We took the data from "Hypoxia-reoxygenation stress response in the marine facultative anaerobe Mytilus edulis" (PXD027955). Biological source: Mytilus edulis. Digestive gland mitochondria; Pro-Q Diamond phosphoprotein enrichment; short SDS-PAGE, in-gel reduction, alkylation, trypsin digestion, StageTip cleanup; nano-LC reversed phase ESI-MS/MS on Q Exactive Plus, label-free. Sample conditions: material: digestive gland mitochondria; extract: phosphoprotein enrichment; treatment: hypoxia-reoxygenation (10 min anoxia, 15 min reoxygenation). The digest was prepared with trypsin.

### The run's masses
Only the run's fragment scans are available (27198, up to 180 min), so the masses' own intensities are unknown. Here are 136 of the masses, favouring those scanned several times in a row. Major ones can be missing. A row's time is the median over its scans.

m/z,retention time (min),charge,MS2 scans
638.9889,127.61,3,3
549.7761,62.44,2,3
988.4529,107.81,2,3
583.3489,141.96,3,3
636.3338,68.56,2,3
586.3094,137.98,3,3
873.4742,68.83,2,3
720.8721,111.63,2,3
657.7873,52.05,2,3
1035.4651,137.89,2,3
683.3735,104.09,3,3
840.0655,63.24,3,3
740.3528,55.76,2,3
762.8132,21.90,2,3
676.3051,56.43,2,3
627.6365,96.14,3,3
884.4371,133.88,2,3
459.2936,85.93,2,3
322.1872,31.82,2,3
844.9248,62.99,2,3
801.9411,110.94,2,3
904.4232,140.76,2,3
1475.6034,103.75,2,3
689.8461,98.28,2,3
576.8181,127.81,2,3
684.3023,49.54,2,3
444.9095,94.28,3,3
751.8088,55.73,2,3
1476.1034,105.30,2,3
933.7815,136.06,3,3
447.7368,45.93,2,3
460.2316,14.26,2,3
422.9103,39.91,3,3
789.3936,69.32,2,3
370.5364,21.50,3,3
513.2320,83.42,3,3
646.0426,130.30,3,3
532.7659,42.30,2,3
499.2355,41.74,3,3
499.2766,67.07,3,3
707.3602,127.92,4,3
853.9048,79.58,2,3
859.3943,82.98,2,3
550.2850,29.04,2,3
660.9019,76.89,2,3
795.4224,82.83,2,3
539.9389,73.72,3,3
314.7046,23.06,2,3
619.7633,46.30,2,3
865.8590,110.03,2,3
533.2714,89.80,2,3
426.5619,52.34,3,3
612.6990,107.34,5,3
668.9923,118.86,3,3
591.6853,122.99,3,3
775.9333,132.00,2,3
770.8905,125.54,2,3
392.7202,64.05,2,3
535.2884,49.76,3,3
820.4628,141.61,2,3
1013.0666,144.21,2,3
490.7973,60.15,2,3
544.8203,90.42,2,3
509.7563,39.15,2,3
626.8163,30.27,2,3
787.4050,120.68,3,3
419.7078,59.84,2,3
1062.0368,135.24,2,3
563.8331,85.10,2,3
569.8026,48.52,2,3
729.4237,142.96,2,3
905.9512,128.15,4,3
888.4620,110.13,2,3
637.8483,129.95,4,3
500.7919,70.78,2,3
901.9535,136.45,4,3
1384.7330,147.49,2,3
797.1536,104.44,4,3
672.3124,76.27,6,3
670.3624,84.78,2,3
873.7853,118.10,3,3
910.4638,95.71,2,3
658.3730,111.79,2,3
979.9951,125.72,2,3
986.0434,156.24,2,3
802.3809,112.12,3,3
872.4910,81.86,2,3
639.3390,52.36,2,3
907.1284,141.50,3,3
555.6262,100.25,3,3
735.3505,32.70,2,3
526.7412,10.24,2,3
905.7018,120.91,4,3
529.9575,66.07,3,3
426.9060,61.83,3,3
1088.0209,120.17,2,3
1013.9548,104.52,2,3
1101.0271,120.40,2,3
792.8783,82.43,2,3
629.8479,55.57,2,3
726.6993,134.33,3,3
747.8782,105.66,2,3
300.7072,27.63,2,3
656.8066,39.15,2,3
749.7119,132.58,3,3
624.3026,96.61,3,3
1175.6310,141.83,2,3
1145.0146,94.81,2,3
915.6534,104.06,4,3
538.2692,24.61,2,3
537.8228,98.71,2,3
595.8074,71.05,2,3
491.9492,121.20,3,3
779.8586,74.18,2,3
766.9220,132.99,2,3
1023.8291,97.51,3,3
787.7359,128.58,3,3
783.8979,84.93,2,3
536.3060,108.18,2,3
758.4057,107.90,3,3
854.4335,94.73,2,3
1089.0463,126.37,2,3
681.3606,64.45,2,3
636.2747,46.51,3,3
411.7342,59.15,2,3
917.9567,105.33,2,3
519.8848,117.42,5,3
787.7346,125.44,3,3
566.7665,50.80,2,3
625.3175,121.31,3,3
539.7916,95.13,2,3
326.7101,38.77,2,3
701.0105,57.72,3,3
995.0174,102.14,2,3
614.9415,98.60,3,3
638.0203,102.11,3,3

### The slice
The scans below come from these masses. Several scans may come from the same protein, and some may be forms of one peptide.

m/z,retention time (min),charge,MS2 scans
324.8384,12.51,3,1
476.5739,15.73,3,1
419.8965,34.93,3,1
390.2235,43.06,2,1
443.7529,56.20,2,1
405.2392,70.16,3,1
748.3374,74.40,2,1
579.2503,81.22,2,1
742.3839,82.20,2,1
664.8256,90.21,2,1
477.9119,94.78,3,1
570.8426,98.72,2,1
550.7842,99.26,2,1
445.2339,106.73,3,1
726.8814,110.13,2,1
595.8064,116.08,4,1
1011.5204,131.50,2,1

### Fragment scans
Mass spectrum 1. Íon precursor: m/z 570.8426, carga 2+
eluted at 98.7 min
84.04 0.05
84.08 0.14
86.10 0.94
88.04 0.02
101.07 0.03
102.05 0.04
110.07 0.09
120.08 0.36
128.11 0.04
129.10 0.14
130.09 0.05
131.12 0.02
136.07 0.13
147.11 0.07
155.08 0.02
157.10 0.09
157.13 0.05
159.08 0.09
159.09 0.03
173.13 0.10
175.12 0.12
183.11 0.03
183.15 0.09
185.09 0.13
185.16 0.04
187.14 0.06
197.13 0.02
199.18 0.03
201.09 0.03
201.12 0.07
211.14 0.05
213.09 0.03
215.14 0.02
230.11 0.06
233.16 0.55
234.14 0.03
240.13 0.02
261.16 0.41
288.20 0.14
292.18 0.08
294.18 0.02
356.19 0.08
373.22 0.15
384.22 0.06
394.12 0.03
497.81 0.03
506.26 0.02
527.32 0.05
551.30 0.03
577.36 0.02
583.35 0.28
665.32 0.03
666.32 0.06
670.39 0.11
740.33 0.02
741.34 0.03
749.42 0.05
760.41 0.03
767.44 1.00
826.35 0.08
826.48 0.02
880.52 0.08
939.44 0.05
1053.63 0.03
Peptide matches: {"FLIPSPIPTR": "99%"}
Protein: Calcium-regulated heat-stable protein 1,Cold shock domain-containing protein C2,Cold shock domain-containing protein CG9705,Calcium-regulated heat stable protein 1 (MEDL_28164, A0A8S3S0W4)
Marked peaks:
86.10 → imm(L/I)
120.08 → imm(F)
157.10 → internal PS-CO
175.12 → y(1)
183.15 → internal IP-CO
185.09 → internal PS
211.14 → internal IP
233.16 → a(2)
261.16 → b(2)
292.18 → y(5)++
356.19 → y(3)-NH3
373.22 → y(3)
384.22 → y(7)++
583.35 → y(5)
670.39 → y(6)
749.42 → y(7)-H2O
767.44 → y(7)
880.52 → y(8)

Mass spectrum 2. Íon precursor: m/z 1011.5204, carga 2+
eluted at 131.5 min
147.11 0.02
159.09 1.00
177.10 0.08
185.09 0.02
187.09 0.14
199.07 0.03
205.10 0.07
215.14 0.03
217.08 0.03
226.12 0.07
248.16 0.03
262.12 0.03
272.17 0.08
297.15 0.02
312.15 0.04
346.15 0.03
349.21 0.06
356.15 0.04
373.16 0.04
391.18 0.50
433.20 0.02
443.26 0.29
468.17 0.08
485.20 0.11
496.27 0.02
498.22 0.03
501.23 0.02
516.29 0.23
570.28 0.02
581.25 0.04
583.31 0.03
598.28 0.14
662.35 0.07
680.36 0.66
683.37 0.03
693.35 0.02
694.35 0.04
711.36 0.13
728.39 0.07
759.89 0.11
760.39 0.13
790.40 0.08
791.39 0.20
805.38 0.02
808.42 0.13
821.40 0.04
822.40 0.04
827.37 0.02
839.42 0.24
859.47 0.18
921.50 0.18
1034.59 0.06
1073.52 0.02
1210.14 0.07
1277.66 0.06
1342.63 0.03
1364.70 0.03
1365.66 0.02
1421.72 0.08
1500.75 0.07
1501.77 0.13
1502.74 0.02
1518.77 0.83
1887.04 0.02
Peptide matches: {"GFWIPGSNELLQPSFTTK": "99%"}
Protein: TMEM38 (MEDL_2518, A0A8S3PTQ0)
Marked peaks:
147.11 → y(1)
159.09 → imm(W)
177.10 → a(2)
185.09 → internal PS
187.09 → b(2)-H2O
205.10 → b(2)
226.12 → internal QP
248.16 → y(2)
349.21 → y(3)
356.15 → internal PGSN
373.16 → b(3)-H2O
391.18 → b(3)
433.20 → internal PSFT
485.20 → internal PGSNE
496.27 → y(4)
583.31 → y(5)
598.28 → internal PGSNEL
662.35 → y(6)-H2O
680.36 → y(6)
711.36 → y(13)++
759.89 → y(14)++
760.39 → y(14)++ isotope
790.40 → y(7)-H2O
791.39 → y(7)-NH3
808.42 → y(7)
921.50 → y(8)
1034.59 → y(9)
1277.66 → y(11)
1364.70 → y(12)
1421.72 → y(13)
1500.75 → y(14)-H2O
1518.77 → y(14)

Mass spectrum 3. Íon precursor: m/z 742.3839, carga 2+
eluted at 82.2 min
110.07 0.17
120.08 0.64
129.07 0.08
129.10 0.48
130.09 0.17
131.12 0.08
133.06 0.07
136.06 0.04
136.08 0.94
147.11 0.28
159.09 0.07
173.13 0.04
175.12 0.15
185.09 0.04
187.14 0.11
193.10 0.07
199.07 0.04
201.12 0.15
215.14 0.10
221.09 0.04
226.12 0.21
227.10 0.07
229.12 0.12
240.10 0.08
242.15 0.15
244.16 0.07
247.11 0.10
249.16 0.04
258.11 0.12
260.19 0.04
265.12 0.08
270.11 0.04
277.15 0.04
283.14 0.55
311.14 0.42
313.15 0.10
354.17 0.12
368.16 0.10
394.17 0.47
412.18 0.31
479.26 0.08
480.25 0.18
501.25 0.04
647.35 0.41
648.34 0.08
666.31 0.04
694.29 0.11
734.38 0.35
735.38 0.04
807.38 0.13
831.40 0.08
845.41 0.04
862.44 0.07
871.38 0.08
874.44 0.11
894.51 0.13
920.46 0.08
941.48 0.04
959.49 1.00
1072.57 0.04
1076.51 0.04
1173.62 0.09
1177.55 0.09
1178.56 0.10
Peptide matches: {"FYTLPQSPQQFK": "99%"}
Protein: DARS2 (MEDL_43672, A0A8S3TKH4)
Marked peaks:
120.08 → imm(F)
129.10 → y(1)-H2O
130.09 → y(1)-NH3
136.08 → imm(Y)
147.11 → y(1)
185.09 → internal SP
187.14 → internal TL-CO
215.14 → internal TL
226.12 → internal PQ
247.11 → internal YT-H2O
265.12 → internal YT
277.15 → y(2)-NH3
283.14 → a(2)
311.14 → b(2)
313.15 → internal PQS
394.17 → b(3)-H2O
412.18 → b(3)
480.25 → y(8)++
501.25 → internal PQQF
647.35 → y(5)
666.31 → internal PQSPQQ
734.38 → y(6)
845.41 → y(7)-NH3
862.44 → y(7)
941.48 → y(8)-H2O
959.49 → y(8)
1072.57 → y(9)
1173.62 → y(10)

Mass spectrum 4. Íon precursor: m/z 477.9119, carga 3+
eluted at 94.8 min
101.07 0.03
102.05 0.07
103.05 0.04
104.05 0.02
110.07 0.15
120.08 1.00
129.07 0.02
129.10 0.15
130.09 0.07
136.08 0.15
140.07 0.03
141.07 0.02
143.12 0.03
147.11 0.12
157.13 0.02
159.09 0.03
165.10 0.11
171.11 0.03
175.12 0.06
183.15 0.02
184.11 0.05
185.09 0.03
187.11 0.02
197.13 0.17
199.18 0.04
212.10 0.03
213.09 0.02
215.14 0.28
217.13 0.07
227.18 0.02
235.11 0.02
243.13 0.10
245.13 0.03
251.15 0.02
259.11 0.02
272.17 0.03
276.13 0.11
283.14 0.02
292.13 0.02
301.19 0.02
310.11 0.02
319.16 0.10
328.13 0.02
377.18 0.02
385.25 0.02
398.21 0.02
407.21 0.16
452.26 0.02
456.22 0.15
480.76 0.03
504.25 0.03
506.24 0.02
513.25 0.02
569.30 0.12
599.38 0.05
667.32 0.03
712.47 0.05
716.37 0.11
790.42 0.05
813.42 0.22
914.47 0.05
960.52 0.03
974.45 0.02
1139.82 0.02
Peptide matches: {"ELFQTPFLHGDK": "99%"}
Protein: ACADS (MEDL_5741, A0A8S3Q372)
Marked peaks:
101.07 → imm(Q)
102.05 → a(1)
110.07 → imm(H)
120.08 → imm(F)
129.10 → y(1)-H2O
130.09 → y(1)-NH3
147.11 → y(1)
215.14 → a(2)
217.13 → internal PF-CO
243.13 → b(2)
245.13 → internal PF
251.15 → internal LH
276.13 → internal FQ
310.11 → internal HGD
319.16 → y(3)
398.21 → y(7)-H2O++
407.21 → y(7)++
456.22 → y(4)
513.25 → y(9)-NH3++
569.30 → y(5)
667.32 → internal PFLHGD
716.37 → y(6)
813.42 → y(7)
914.47 → y(8)

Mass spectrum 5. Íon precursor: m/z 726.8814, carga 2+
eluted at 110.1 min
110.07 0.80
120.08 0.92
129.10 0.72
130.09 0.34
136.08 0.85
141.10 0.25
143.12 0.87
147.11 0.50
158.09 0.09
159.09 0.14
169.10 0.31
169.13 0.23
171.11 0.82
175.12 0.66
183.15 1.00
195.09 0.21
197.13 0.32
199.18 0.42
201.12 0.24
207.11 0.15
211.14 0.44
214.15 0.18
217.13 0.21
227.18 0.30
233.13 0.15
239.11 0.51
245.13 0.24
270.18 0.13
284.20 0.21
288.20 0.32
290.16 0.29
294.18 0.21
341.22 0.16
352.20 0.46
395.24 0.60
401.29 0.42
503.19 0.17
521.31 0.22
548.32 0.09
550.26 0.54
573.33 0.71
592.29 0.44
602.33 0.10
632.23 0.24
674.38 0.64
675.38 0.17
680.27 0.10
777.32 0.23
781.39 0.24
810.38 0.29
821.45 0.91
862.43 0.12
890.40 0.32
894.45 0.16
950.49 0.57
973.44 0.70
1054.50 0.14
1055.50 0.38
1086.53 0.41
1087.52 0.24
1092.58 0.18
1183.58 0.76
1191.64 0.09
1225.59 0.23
Peptide matches: {"GIVPLYC(cam)ENIFK": "99%"}
Protein: Kinesin motor domain-containing protein (MEDL_16488, A0A8S3R416)
Marked peaks:
120.08 → imm(F)
129.10 → y(1)-H2O
130.09 → y(1)-NH3
136.08 → imm(Y)
143.12 → a(2)
147.11 → y(1)
171.11 → b(2)
270.18 → b(3)
294.18 → y(2)
521.31 → y(4)
592.29 → y(9)++
777.32 → internal PLYC(cam)EN
810.38 → y(6)
973.44 → y(7)
1086.53 → y(8)
1183.58 → y(9)

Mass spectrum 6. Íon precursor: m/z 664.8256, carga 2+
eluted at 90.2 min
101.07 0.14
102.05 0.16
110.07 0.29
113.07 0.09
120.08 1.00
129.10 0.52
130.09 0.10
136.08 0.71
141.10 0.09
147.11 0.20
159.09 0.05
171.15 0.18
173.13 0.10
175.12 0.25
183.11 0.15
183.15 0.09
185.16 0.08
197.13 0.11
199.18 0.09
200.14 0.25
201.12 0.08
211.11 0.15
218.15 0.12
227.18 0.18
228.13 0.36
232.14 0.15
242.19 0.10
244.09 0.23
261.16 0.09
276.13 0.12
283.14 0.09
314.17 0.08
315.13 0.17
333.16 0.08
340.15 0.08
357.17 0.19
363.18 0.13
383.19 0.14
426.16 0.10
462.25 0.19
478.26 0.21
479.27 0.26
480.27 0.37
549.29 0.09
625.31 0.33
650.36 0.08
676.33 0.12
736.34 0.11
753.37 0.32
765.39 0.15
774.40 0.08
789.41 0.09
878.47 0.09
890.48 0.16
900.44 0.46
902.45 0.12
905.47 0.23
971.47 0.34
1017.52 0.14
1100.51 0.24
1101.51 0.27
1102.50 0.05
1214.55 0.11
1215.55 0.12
Peptide matches: {"INEAFQYVMGR with an M+1 precursor": "99%"}
Protein: Quinone oxidoreductase-like protein 2,Quinone oxidoreductase-like protein 2 homolog (MEDL_8700, A0A8S3QGF2)
Marked peaks:
101.07 → imm(Q)
102.05 → imm(E)
120.08 → imm(F)
136.08 → imm(Y)
175.12 → y(1)
200.14 → a(2)
211.11 → b(2)-NH3
228.13 → b(2)
232.14 → y(2)
244.09 → internal NE
276.13 → internal FQ
315.13 → internal NEA
340.15 → b(3)-NH3
357.17 → b(3)
363.18 → y(3)
462.25 → y(4)
625.31 → y(5)
736.34 → y(6)-NH3
753.37 → y(6)
900.44 → y(7)
971.47 → y(8)
1100.51 → y(9)
1101.51 → y(9) isotope
1214.55 → y(10)
1215.55 → y(10) isotope

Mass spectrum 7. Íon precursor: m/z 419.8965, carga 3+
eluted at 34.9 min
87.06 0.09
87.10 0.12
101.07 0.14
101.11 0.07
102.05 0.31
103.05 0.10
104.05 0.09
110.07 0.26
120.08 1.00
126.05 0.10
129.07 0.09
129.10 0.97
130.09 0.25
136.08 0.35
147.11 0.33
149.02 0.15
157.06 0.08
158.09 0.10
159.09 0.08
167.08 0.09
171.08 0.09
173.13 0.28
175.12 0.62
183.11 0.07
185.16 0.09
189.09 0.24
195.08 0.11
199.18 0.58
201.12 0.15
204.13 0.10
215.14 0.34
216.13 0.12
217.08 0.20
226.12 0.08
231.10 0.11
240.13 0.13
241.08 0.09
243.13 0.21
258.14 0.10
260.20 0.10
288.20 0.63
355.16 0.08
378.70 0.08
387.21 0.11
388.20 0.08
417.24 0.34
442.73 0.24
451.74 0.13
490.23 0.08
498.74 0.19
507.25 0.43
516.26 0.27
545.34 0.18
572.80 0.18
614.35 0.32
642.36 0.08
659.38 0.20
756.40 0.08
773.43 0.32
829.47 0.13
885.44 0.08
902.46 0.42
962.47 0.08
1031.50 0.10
Peptide matches: {"LLEENNKELR": "99%"}
Protein: TRAF7 (MEDL_3105, A0A8S3PV49)
Marked peaks:
87.06 → imm(N)
101.11 → imm(K)
102.05 → imm(E)
158.09 → y(1)-NH3
175.12 → y(1)
199.18 → a(2)
288.20 → y(2)
378.70 → y(6)-NH3++
387.21 → y(6)++
417.24 → y(3)
442.73 → y(7)-H2O++
451.74 → y(7)++
507.25 → y(8)-H2O++
516.26 → y(8)++
545.34 → y(4)
572.80 → y(9)++
642.36 → y(5)-NH3
659.38 → y(5)
756.40 → y(6)-NH3
773.43 → y(6)
885.44 → y(7)-NH3
902.46 → y(7)
1031.50 → y(8)

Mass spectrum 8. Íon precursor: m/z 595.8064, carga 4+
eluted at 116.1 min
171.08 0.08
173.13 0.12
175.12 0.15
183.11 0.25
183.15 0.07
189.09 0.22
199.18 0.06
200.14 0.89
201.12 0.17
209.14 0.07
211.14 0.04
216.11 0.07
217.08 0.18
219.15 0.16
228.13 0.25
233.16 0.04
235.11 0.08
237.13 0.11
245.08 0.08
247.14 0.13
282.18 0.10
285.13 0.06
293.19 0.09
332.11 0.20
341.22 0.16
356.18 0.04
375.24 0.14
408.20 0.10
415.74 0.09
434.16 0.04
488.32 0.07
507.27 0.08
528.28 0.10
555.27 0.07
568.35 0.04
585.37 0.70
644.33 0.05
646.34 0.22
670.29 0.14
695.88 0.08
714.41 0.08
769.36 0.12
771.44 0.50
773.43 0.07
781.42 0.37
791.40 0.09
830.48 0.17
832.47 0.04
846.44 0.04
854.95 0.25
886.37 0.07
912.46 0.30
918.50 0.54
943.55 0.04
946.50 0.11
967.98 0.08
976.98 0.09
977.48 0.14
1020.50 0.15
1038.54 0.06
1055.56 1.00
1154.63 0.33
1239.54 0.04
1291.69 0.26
Peptide matches: {"NLLSEDFGNVHVHFGEPLSIR": "99%"}
Protein: GNPAT (MEDL_4526, A0A8S3Q2U0)
Marked peaks:
173.13 → internal LS-CO
175.12 → y(1)
183.11 → internal LS-H2O
183.15 → internal PL-CO
189.09 → internal SE-CO
200.14 → a(2)
201.12 → internal LS
209.14 → internal VH-CO
211.14 → internal PL
217.08 → internal SE
228.13 → b(2)
237.13 → internal VH
245.08 → internal ED
285.13 → internal HF
293.19 → y(5)++
332.11 → internal SED
341.22 → b(3)
375.24 → y(3)
408.20 → internal GNVH
434.16 → internal DFGN
488.32 → y(4)
528.28 → y(9)++
568.35 → y(5)-NH3
585.37 → y(5)
646.34 → y(11)++
695.88 → y(12)++
714.41 → y(6)
771.44 → y(7)
781.42 → y(14)++
846.44 → y(15)-NH3++
854.95 → y(15)++
912.46 → y(16)++
918.50 → y(8)
967.98 → y(17)-H2O++
976.98 → y(17)++
977.48 → y(17)++ isotope
1020.50 → y(18)++
1038.54 → y(9)-NH3
1055.56 → y(9)
1154.63 → y(10)
1291.69 → y(11)

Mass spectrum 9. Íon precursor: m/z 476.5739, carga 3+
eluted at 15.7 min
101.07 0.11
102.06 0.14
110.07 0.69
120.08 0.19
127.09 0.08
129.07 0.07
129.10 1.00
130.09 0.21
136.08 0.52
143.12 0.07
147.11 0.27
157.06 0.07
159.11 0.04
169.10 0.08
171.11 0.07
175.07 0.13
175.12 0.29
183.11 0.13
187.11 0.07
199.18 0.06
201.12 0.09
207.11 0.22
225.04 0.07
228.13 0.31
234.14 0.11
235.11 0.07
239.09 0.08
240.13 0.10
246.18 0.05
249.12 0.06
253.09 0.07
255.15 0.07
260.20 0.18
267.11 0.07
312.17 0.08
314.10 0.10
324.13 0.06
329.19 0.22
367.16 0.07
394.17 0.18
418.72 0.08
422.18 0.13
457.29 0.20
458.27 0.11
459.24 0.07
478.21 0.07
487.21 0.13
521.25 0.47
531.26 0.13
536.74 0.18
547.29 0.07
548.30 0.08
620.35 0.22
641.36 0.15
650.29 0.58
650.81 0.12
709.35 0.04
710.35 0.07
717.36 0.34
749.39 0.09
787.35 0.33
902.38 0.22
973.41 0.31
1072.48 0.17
Peptide matches: {"KGAVVADHEVC(cam)SR": "99%"}
Protein: GGT1_5 (MEDL_43444, A0A8S3THM7)
Marked peaks:
102.06 → imm(E)
110.07 → imm(H)
120.08 → b(3)-H2O++
169.10 → b(2)-NH3
175.12 → y(1)
228.13 → internal GAV
240.13 → b(3)-NH3
324.13 → internal ADH
394.17 → y(6)++
422.18 → y(3)
478.21 → y(8)-H2O++
487.21 → y(8)++
521.25 → y(4)
536.74 → y(9)++
641.36 → b(7)
650.29 → y(5)
787.35 → y(6)
902.38 → y(7)
973.41 → y(8)
1072.48 → y(9)

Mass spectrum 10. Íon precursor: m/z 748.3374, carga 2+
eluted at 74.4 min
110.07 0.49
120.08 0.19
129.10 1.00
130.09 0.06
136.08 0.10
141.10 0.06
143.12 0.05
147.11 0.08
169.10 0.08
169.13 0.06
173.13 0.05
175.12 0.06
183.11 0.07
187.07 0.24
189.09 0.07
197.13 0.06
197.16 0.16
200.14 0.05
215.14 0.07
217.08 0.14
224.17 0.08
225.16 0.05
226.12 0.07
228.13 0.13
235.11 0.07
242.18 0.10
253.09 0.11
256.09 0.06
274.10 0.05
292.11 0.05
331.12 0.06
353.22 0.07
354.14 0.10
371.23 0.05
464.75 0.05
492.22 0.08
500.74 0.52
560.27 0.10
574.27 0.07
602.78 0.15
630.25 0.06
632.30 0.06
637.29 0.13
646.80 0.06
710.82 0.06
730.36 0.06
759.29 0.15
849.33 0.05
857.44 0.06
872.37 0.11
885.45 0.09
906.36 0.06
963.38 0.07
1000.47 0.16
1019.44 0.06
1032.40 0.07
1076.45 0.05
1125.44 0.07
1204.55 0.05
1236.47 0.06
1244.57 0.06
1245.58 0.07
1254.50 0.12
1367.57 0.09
Peptide matches: {"KLEEFTHDFGSEG": "99%"}
Protein: Protein BUD31 homolog (MEDL_59786, A0A8S3UZL6)
Marked peaks:
110.07 → imm(H)
120.08 → imm(F)
187.07 → y(2)-H2O
189.09 → internal SE-CO
217.08 → internal SE
224.17 → b(2)-H2O
225.16 → b(2)-NH3
242.18 → b(2)
253.09 → internal HD
274.10 → y(3)-H2O
292.11 → y(3)
331.12 → y(4)-H2O
353.22 → b(3)-H2O
354.14 → internal THD
371.23 → b(3)
492.22 → b(8)-NH3++
500.74 → b(8)++
574.27 → b(9)++
602.78 → b(10)++
637.29 → b(11)-H2O++
710.82 → b(12)++
730.36 → b(6)-H2O
849.33 → y(8)
857.44 → a(7)
885.45 → b(7)
1000.47 → b(8)
1125.44 → y(10)
1204.55 → b(10)
1236.47 → y(11)-H2O
1254.50 → y(11)
1367.57 → y(12)

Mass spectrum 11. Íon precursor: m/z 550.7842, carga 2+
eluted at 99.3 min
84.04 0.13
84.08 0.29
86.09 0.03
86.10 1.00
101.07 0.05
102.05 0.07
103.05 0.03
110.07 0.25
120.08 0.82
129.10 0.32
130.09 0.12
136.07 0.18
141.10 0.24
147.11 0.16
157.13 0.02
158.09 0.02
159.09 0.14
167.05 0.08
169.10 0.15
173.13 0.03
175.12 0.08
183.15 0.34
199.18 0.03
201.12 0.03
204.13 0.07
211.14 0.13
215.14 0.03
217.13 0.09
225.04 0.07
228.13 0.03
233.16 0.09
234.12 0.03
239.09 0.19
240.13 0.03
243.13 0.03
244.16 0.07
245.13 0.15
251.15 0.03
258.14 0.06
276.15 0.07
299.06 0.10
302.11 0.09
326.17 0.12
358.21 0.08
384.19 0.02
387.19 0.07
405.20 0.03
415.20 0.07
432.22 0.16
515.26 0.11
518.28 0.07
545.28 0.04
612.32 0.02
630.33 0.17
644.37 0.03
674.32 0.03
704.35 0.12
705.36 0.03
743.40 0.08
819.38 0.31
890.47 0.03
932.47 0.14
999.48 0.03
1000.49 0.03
Peptide matches: {"APIDWLEEK": "99%"}
Protein: Alpha-1,3/1,6-mannosyltransferase ALG2 (MEDL_6195, A0A8S3Q3J8)
Marked peaks:
84.04 → imm(E-H2O)
84.08 → imm(K-NH3)
86.10 → imm(L/I)
102.05 → imm(E)
129.10 → y(1)-H2O
130.09 → y(1)-NH3
141.10 → a(2)
147.11 → y(1)
159.09 → imm(W)
169.10 → b(2)
258.14 → y(2)-H2O
276.15 → y(2)
326.17 → internal PID
387.19 → y(3)-H2O
405.20 → y(3)
415.20 → internal IDW
515.26 → y(8)++
518.28 → y(4)
704.35 → y(5)
819.38 → y(6)
932.47 → y(7)

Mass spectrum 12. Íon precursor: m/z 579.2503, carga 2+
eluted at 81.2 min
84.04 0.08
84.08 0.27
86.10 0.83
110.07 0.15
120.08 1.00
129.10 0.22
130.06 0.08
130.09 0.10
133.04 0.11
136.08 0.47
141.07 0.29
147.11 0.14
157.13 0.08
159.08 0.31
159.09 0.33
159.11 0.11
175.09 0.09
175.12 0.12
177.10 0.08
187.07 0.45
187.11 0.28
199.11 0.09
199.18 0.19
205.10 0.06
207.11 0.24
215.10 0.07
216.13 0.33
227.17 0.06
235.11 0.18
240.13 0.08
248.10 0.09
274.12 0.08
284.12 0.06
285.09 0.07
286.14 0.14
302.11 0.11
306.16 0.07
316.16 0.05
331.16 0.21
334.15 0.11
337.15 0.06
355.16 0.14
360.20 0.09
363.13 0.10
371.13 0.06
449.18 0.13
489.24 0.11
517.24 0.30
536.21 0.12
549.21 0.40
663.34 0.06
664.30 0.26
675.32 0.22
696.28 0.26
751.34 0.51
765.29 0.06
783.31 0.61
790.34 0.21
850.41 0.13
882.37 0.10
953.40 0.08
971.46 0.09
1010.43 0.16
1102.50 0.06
Peptide matches: {"FGYDWEANR": "90%"}
Protein: Ubiquitin carboxyl-terminal hydrolase 24 (MEDL_40921, A0A8S3TC36)
Marked peaks:
84.04 → imm(E-H2O)
120.08 → imm(F)
136.08 → imm(Y)
159.09 → imm(W)
175.12 → y(1)
177.10 → a(2)
205.10 → b(2)
360.20 → y(3)
489.24 → y(4)
675.32 → y(5)
790.34 → y(6)
953.40 → y(7)
1010.43 → y(8)

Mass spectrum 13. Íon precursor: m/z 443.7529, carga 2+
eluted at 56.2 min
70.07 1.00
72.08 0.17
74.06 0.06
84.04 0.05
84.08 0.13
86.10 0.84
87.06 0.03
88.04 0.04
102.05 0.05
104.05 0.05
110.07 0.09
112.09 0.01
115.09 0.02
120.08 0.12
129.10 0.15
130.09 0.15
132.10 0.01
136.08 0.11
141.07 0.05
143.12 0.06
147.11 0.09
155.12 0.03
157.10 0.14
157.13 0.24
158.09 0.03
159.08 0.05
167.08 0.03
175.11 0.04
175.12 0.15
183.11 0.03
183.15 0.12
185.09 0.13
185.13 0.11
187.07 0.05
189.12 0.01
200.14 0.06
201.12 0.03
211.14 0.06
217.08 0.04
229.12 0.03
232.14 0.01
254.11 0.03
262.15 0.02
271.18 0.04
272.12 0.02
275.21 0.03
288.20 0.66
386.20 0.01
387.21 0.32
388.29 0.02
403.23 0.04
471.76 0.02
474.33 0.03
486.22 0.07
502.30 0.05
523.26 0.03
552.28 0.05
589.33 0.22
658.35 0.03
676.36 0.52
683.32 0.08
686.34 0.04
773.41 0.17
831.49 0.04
Peptide matches: {"LPSSVDLR": "99%"}
Protein: Quinone oxidoreductase-like protein 2,Quinone oxidoreductase-like protein 2 homolog (MEDL_8700, A0A8S3QGF2)
Marked peaks:
70.07 → imm(P)
72.08 → imm(V)
86.10 → imm(L/I)
88.04 → imm(D)
112.09 → imm(R-NH3)
157.10 → internal PS-CO
158.09 → y(1)-NH3
167.08 → internal PS-H2O
175.12 → y(1)
183.15 → a(2)
185.09 → internal PS
201.12 → internal DL-CO
211.14 → b(2)
229.12 → internal DL
254.11 → internal PSS-H2O
271.18 → y(2)-NH3
272.12 → internal PSS
288.20 → y(2)
386.20 → y(3)-NH3
387.21 → y(7)++
403.23 → y(3)
486.22 → internal PSSVD
502.30 → y(4)
589.33 → y(5)
658.35 → y(6)-H2O
676.36 → y(6)
773.41 → y(7)

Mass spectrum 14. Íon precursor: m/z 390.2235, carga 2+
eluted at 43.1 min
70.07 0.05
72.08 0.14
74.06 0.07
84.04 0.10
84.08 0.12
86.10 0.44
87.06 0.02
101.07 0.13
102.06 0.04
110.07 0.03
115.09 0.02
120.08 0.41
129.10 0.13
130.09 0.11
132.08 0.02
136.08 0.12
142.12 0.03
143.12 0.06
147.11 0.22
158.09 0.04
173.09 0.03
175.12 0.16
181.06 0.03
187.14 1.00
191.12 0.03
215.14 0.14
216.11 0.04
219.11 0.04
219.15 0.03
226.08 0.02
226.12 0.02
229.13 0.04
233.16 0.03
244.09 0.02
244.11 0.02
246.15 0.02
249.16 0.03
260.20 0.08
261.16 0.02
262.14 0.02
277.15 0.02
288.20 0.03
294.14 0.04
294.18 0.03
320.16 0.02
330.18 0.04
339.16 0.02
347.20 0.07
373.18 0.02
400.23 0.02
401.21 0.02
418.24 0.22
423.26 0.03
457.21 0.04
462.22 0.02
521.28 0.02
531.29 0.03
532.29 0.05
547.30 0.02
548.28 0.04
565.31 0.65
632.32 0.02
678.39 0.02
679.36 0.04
Peptide matches: {"TLFATAR": "99%"}
Protein: Protein BUD31 homolog (MEDL_59786, A0A8S3UZL6)
Marked peaks:
74.06 → a(1)
86.10 → imm(L/I)
120.08 → imm(F)
158.09 → y(1)-NH3
173.09 → internal AT
175.12 → y(1)
187.14 → a(2)
191.12 → internal FA-CO
215.14 → b(2)
219.11 → internal FA
229.13 → y(2)-NH3
233.16 → internal LF-CO
246.15 → y(2)
261.16 → internal LF
320.16 → internal FAT
330.18 → y(3)-NH3
347.20 → y(3)
400.23 → y(4)-H2O
401.21 → y(4)-NH3
418.24 → y(4)
547.30 → y(5)-H2O
548.28 → y(5)-NH3
565.31 → y(5)
678.39 → y(6)

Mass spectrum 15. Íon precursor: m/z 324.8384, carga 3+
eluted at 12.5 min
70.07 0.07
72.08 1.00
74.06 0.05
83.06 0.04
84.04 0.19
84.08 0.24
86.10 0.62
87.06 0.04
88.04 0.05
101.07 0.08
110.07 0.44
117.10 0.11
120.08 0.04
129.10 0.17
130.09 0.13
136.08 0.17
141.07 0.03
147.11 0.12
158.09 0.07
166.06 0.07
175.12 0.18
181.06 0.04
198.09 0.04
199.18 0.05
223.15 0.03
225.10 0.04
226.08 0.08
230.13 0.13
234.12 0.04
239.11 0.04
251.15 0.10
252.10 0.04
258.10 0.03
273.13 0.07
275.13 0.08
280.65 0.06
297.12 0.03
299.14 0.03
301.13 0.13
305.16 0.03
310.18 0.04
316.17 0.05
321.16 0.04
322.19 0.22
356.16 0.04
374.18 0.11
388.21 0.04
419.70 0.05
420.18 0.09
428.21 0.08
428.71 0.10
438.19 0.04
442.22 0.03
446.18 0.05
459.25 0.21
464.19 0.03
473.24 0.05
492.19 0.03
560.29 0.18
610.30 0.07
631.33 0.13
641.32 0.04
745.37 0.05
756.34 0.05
Peptide matches: {"VQNATHFR": "99%"}
Protein: Protein BUD31 homolog (MEDL_59786, A0A8S3UZL6)
Marked peaks:
72.08 → imm(V)
74.06 → imm(T)
84.04 → imm(Q-NH3)
87.06 → imm(N)
101.07 → imm(Q)
110.07 → imm(H)
120.08 → imm(F)
158.09 → y(1)-NH3
175.12 → y(1)
230.13 → y(3)++
239.11 → internal TH
280.65 → y(4)++
305.16 → y(2)-NH3
316.17 → y(5)++
322.19 → y(2)
428.21 → y(7)-H2O++
428.71 → y(7)-NH3++
442.22 → y(3)-NH3
459.25 → y(3)
560.29 → y(4)
631.33 → y(5)
745.37 → y(6)

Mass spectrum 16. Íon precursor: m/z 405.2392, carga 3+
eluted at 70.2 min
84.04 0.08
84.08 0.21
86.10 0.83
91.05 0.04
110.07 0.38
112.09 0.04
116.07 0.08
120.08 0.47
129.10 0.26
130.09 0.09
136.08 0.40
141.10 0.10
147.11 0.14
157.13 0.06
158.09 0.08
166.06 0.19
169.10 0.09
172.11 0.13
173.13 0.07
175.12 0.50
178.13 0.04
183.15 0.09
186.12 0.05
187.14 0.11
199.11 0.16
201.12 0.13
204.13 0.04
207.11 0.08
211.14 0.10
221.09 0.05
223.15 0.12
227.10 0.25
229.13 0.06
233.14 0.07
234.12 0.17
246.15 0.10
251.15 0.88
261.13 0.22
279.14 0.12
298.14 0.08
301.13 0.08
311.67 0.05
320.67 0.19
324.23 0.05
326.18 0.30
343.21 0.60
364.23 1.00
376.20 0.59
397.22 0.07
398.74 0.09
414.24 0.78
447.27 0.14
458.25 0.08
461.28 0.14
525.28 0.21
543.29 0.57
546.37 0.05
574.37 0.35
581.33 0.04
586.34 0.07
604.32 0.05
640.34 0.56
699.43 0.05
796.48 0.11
Peptide matches: {"IHIPLPEAPAR": "99%"}
Protein: Protein BUD31 homolog (MEDL_59786, A0A8S3UZL6)
Marked peaks:
84.04 → imm(E-H2O)
86.10 → imm(L/I)
110.07 → imm(H)
112.09 → imm(R-NH3)
141.10 → internal AP-CO
158.09 → y(1)-NH3
169.10 → internal AP
172.11 → y(3)++
175.12 → y(1)
183.15 → internal IP-CO
199.11 → internal PE-CO
211.14 → internal IP
223.15 → a(2)
227.10 → internal PE
229.13 → y(2)-NH3
233.14 → b(2)-H2O
246.15 → y(2)
251.15 → b(2)
298.14 → internal PEA
311.67 → y(6)-H2O++
320.67 → y(6)++
324.23 → internal IPL
326.18 → y(3)-NH3
343.21 → y(3)
364.23 → b(3)
397.22 → y(4)-NH3
414.24 → y(4)
461.28 → b(4)
525.28 → y(5)-H2O
543.29 → y(5)
546.37 → a(5)
574.37 → b(5)
640.34 → y(6)

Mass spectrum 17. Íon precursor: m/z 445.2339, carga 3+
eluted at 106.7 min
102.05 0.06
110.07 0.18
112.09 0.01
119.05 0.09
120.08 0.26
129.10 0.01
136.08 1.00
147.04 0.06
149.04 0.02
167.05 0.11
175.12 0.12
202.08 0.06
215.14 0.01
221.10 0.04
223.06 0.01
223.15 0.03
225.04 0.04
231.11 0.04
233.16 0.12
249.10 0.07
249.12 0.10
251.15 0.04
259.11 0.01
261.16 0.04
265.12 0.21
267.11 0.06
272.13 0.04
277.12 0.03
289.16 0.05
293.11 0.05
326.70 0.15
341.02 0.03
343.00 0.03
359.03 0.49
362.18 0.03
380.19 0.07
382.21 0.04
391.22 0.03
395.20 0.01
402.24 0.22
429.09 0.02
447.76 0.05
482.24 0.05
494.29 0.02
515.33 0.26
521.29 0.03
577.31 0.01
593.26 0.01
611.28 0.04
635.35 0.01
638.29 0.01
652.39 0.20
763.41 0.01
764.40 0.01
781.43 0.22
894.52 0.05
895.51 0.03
Peptide matches: {"YEFLEHLLNR": "99%"}
Protein: GNPAT (MEDL_4526, A0A8S3Q2U0)
Marked peaks:
102.05 → imm(E)
110.07 → imm(H)
112.09 → imm(R-NH3)
120.08 → imm(F)
136.08 → imm(Y)
175.12 → y(1)
223.15 → internal HL-CO
233.16 → internal FL-CO
249.10 → internal EH-H2O
249.12 → internal EF-CO
251.15 → internal HL
259.11 → internal EF-H2O
261.16 → internal FL
265.12 → a(2)
267.11 → internal EH
272.13 → y(2)-NH3
277.12 → internal EF
289.16 → y(2)
293.11 → b(2)
326.70 → y(5)++
362.18 → internal LEH-H2O
380.19 → internal LEH
382.21 → y(6)-H2O++
391.22 → y(6)++
402.24 → y(3)
447.76 → y(7)++
515.33 → y(4)
521.29 → y(8)++
652.39 → y(5)
763.41 → y(6)-H2O
764.40 → y(6)-NH3
781.43 → y(6)
894.52 → y(7)

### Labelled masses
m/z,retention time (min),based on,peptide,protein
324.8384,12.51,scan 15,VQNATHFR,Protein BUD31 homolog (A0A8S3UZL6)
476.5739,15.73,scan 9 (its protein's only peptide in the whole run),KGAVVADHEVC(cam)SR,GGT1_5 (A0A8S3THM7) (rests on one peptide)
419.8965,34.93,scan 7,LLEENNKELR,TRAF7 (A0A8S3PV49)
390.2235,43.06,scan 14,TLFATAR,Protein BUD31 homolog (A0A8S3UZL6)
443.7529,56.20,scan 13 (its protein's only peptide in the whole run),LPSSVDLR,"Quinone oxidoreductase-like protein 2,Quinone oxidoreductase-like protein 2 homolog (A0A8S3QGF2) (rests on one peptide)"
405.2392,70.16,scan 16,IHIPLPEAPAR,Protein BUD31 homolog (A0A8S3UZL6)
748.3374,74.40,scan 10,KLEEFTHDFGSEG,Protein BUD31 homolog (A0A8S3UZL6)
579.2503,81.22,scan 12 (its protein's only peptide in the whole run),FGYDWEANR,Ubiquitin carboxyl-terminal hydrolase 24 (A0A8S3TC36) (rests on one peptide)
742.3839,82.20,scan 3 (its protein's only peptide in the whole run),FYTLPQSPQQFK,DARS2 (A0A8S3TKH4) (rests on one peptide)
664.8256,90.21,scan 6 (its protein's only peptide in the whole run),INEAFQYVMGR with an M+1 precursor,"Quinone oxidoreductase-like protein 2,Quinone oxidoreductase-like protein 2 homolog (A0A8S3QGF2) (rests on one peptide)"
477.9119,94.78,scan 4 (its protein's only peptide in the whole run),ELFQTPFLHGDK,ACADS (A0A8S3Q372) (rests on one peptide)
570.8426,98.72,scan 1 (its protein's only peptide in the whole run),FLIPSPIPTR,"Calcium-regulated heat-stable protein 1,Cold shock domain-containing protein C2,Cold shock domain-containing protein CG9705,Calcium-regulated heat stable protein 1 (A0A8S3S0W4) (rests on one peptide)"
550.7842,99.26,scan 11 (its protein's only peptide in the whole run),APIDWLEEK,"Alpha-1,3/1,6-mannosyltransferase ALG2 (A0A8S3Q3J8) (rests on one peptide)"
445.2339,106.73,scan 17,YEFLEHLLNR,GNPAT (A0A8S3Q2U0)
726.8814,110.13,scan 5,GIVPLYC(cam)ENIFK,Kinesin motor domain-containing protein (A0A8S3R416)
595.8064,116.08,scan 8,NLLSEDFGNVHVHFGEPLSIR,GNPAT (A0A8S3Q2U0)
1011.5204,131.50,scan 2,GFWIPGSNELLQPSFTTK,TMEM38 (A0A8S3PTQ0)

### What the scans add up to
- Scans 6 and 13: 2 peptides of Quinone oxidoreductase-like protein 2,Quinone oxidoreductase-like protein 2 homolog (MEDL_8700, A0A8S3QGF2). These scans cover residues 127-134 and 347-357 of its 374 residues.
- Scans 8 and 17: 2 peptides of GNPAT (MEDL_4526, A0A8S3Q2U0). These scans cover residues 306-326 and 508-517 of its 583 residues.
- Scans 10, 14, 15 and 16: 4 peptides of Protein BUD31 homolog (MEDL_59786, A0A8S3UZL6). These scans cover residues 215-221, 293-303, 353-360 and 429-441 of its 441 residues.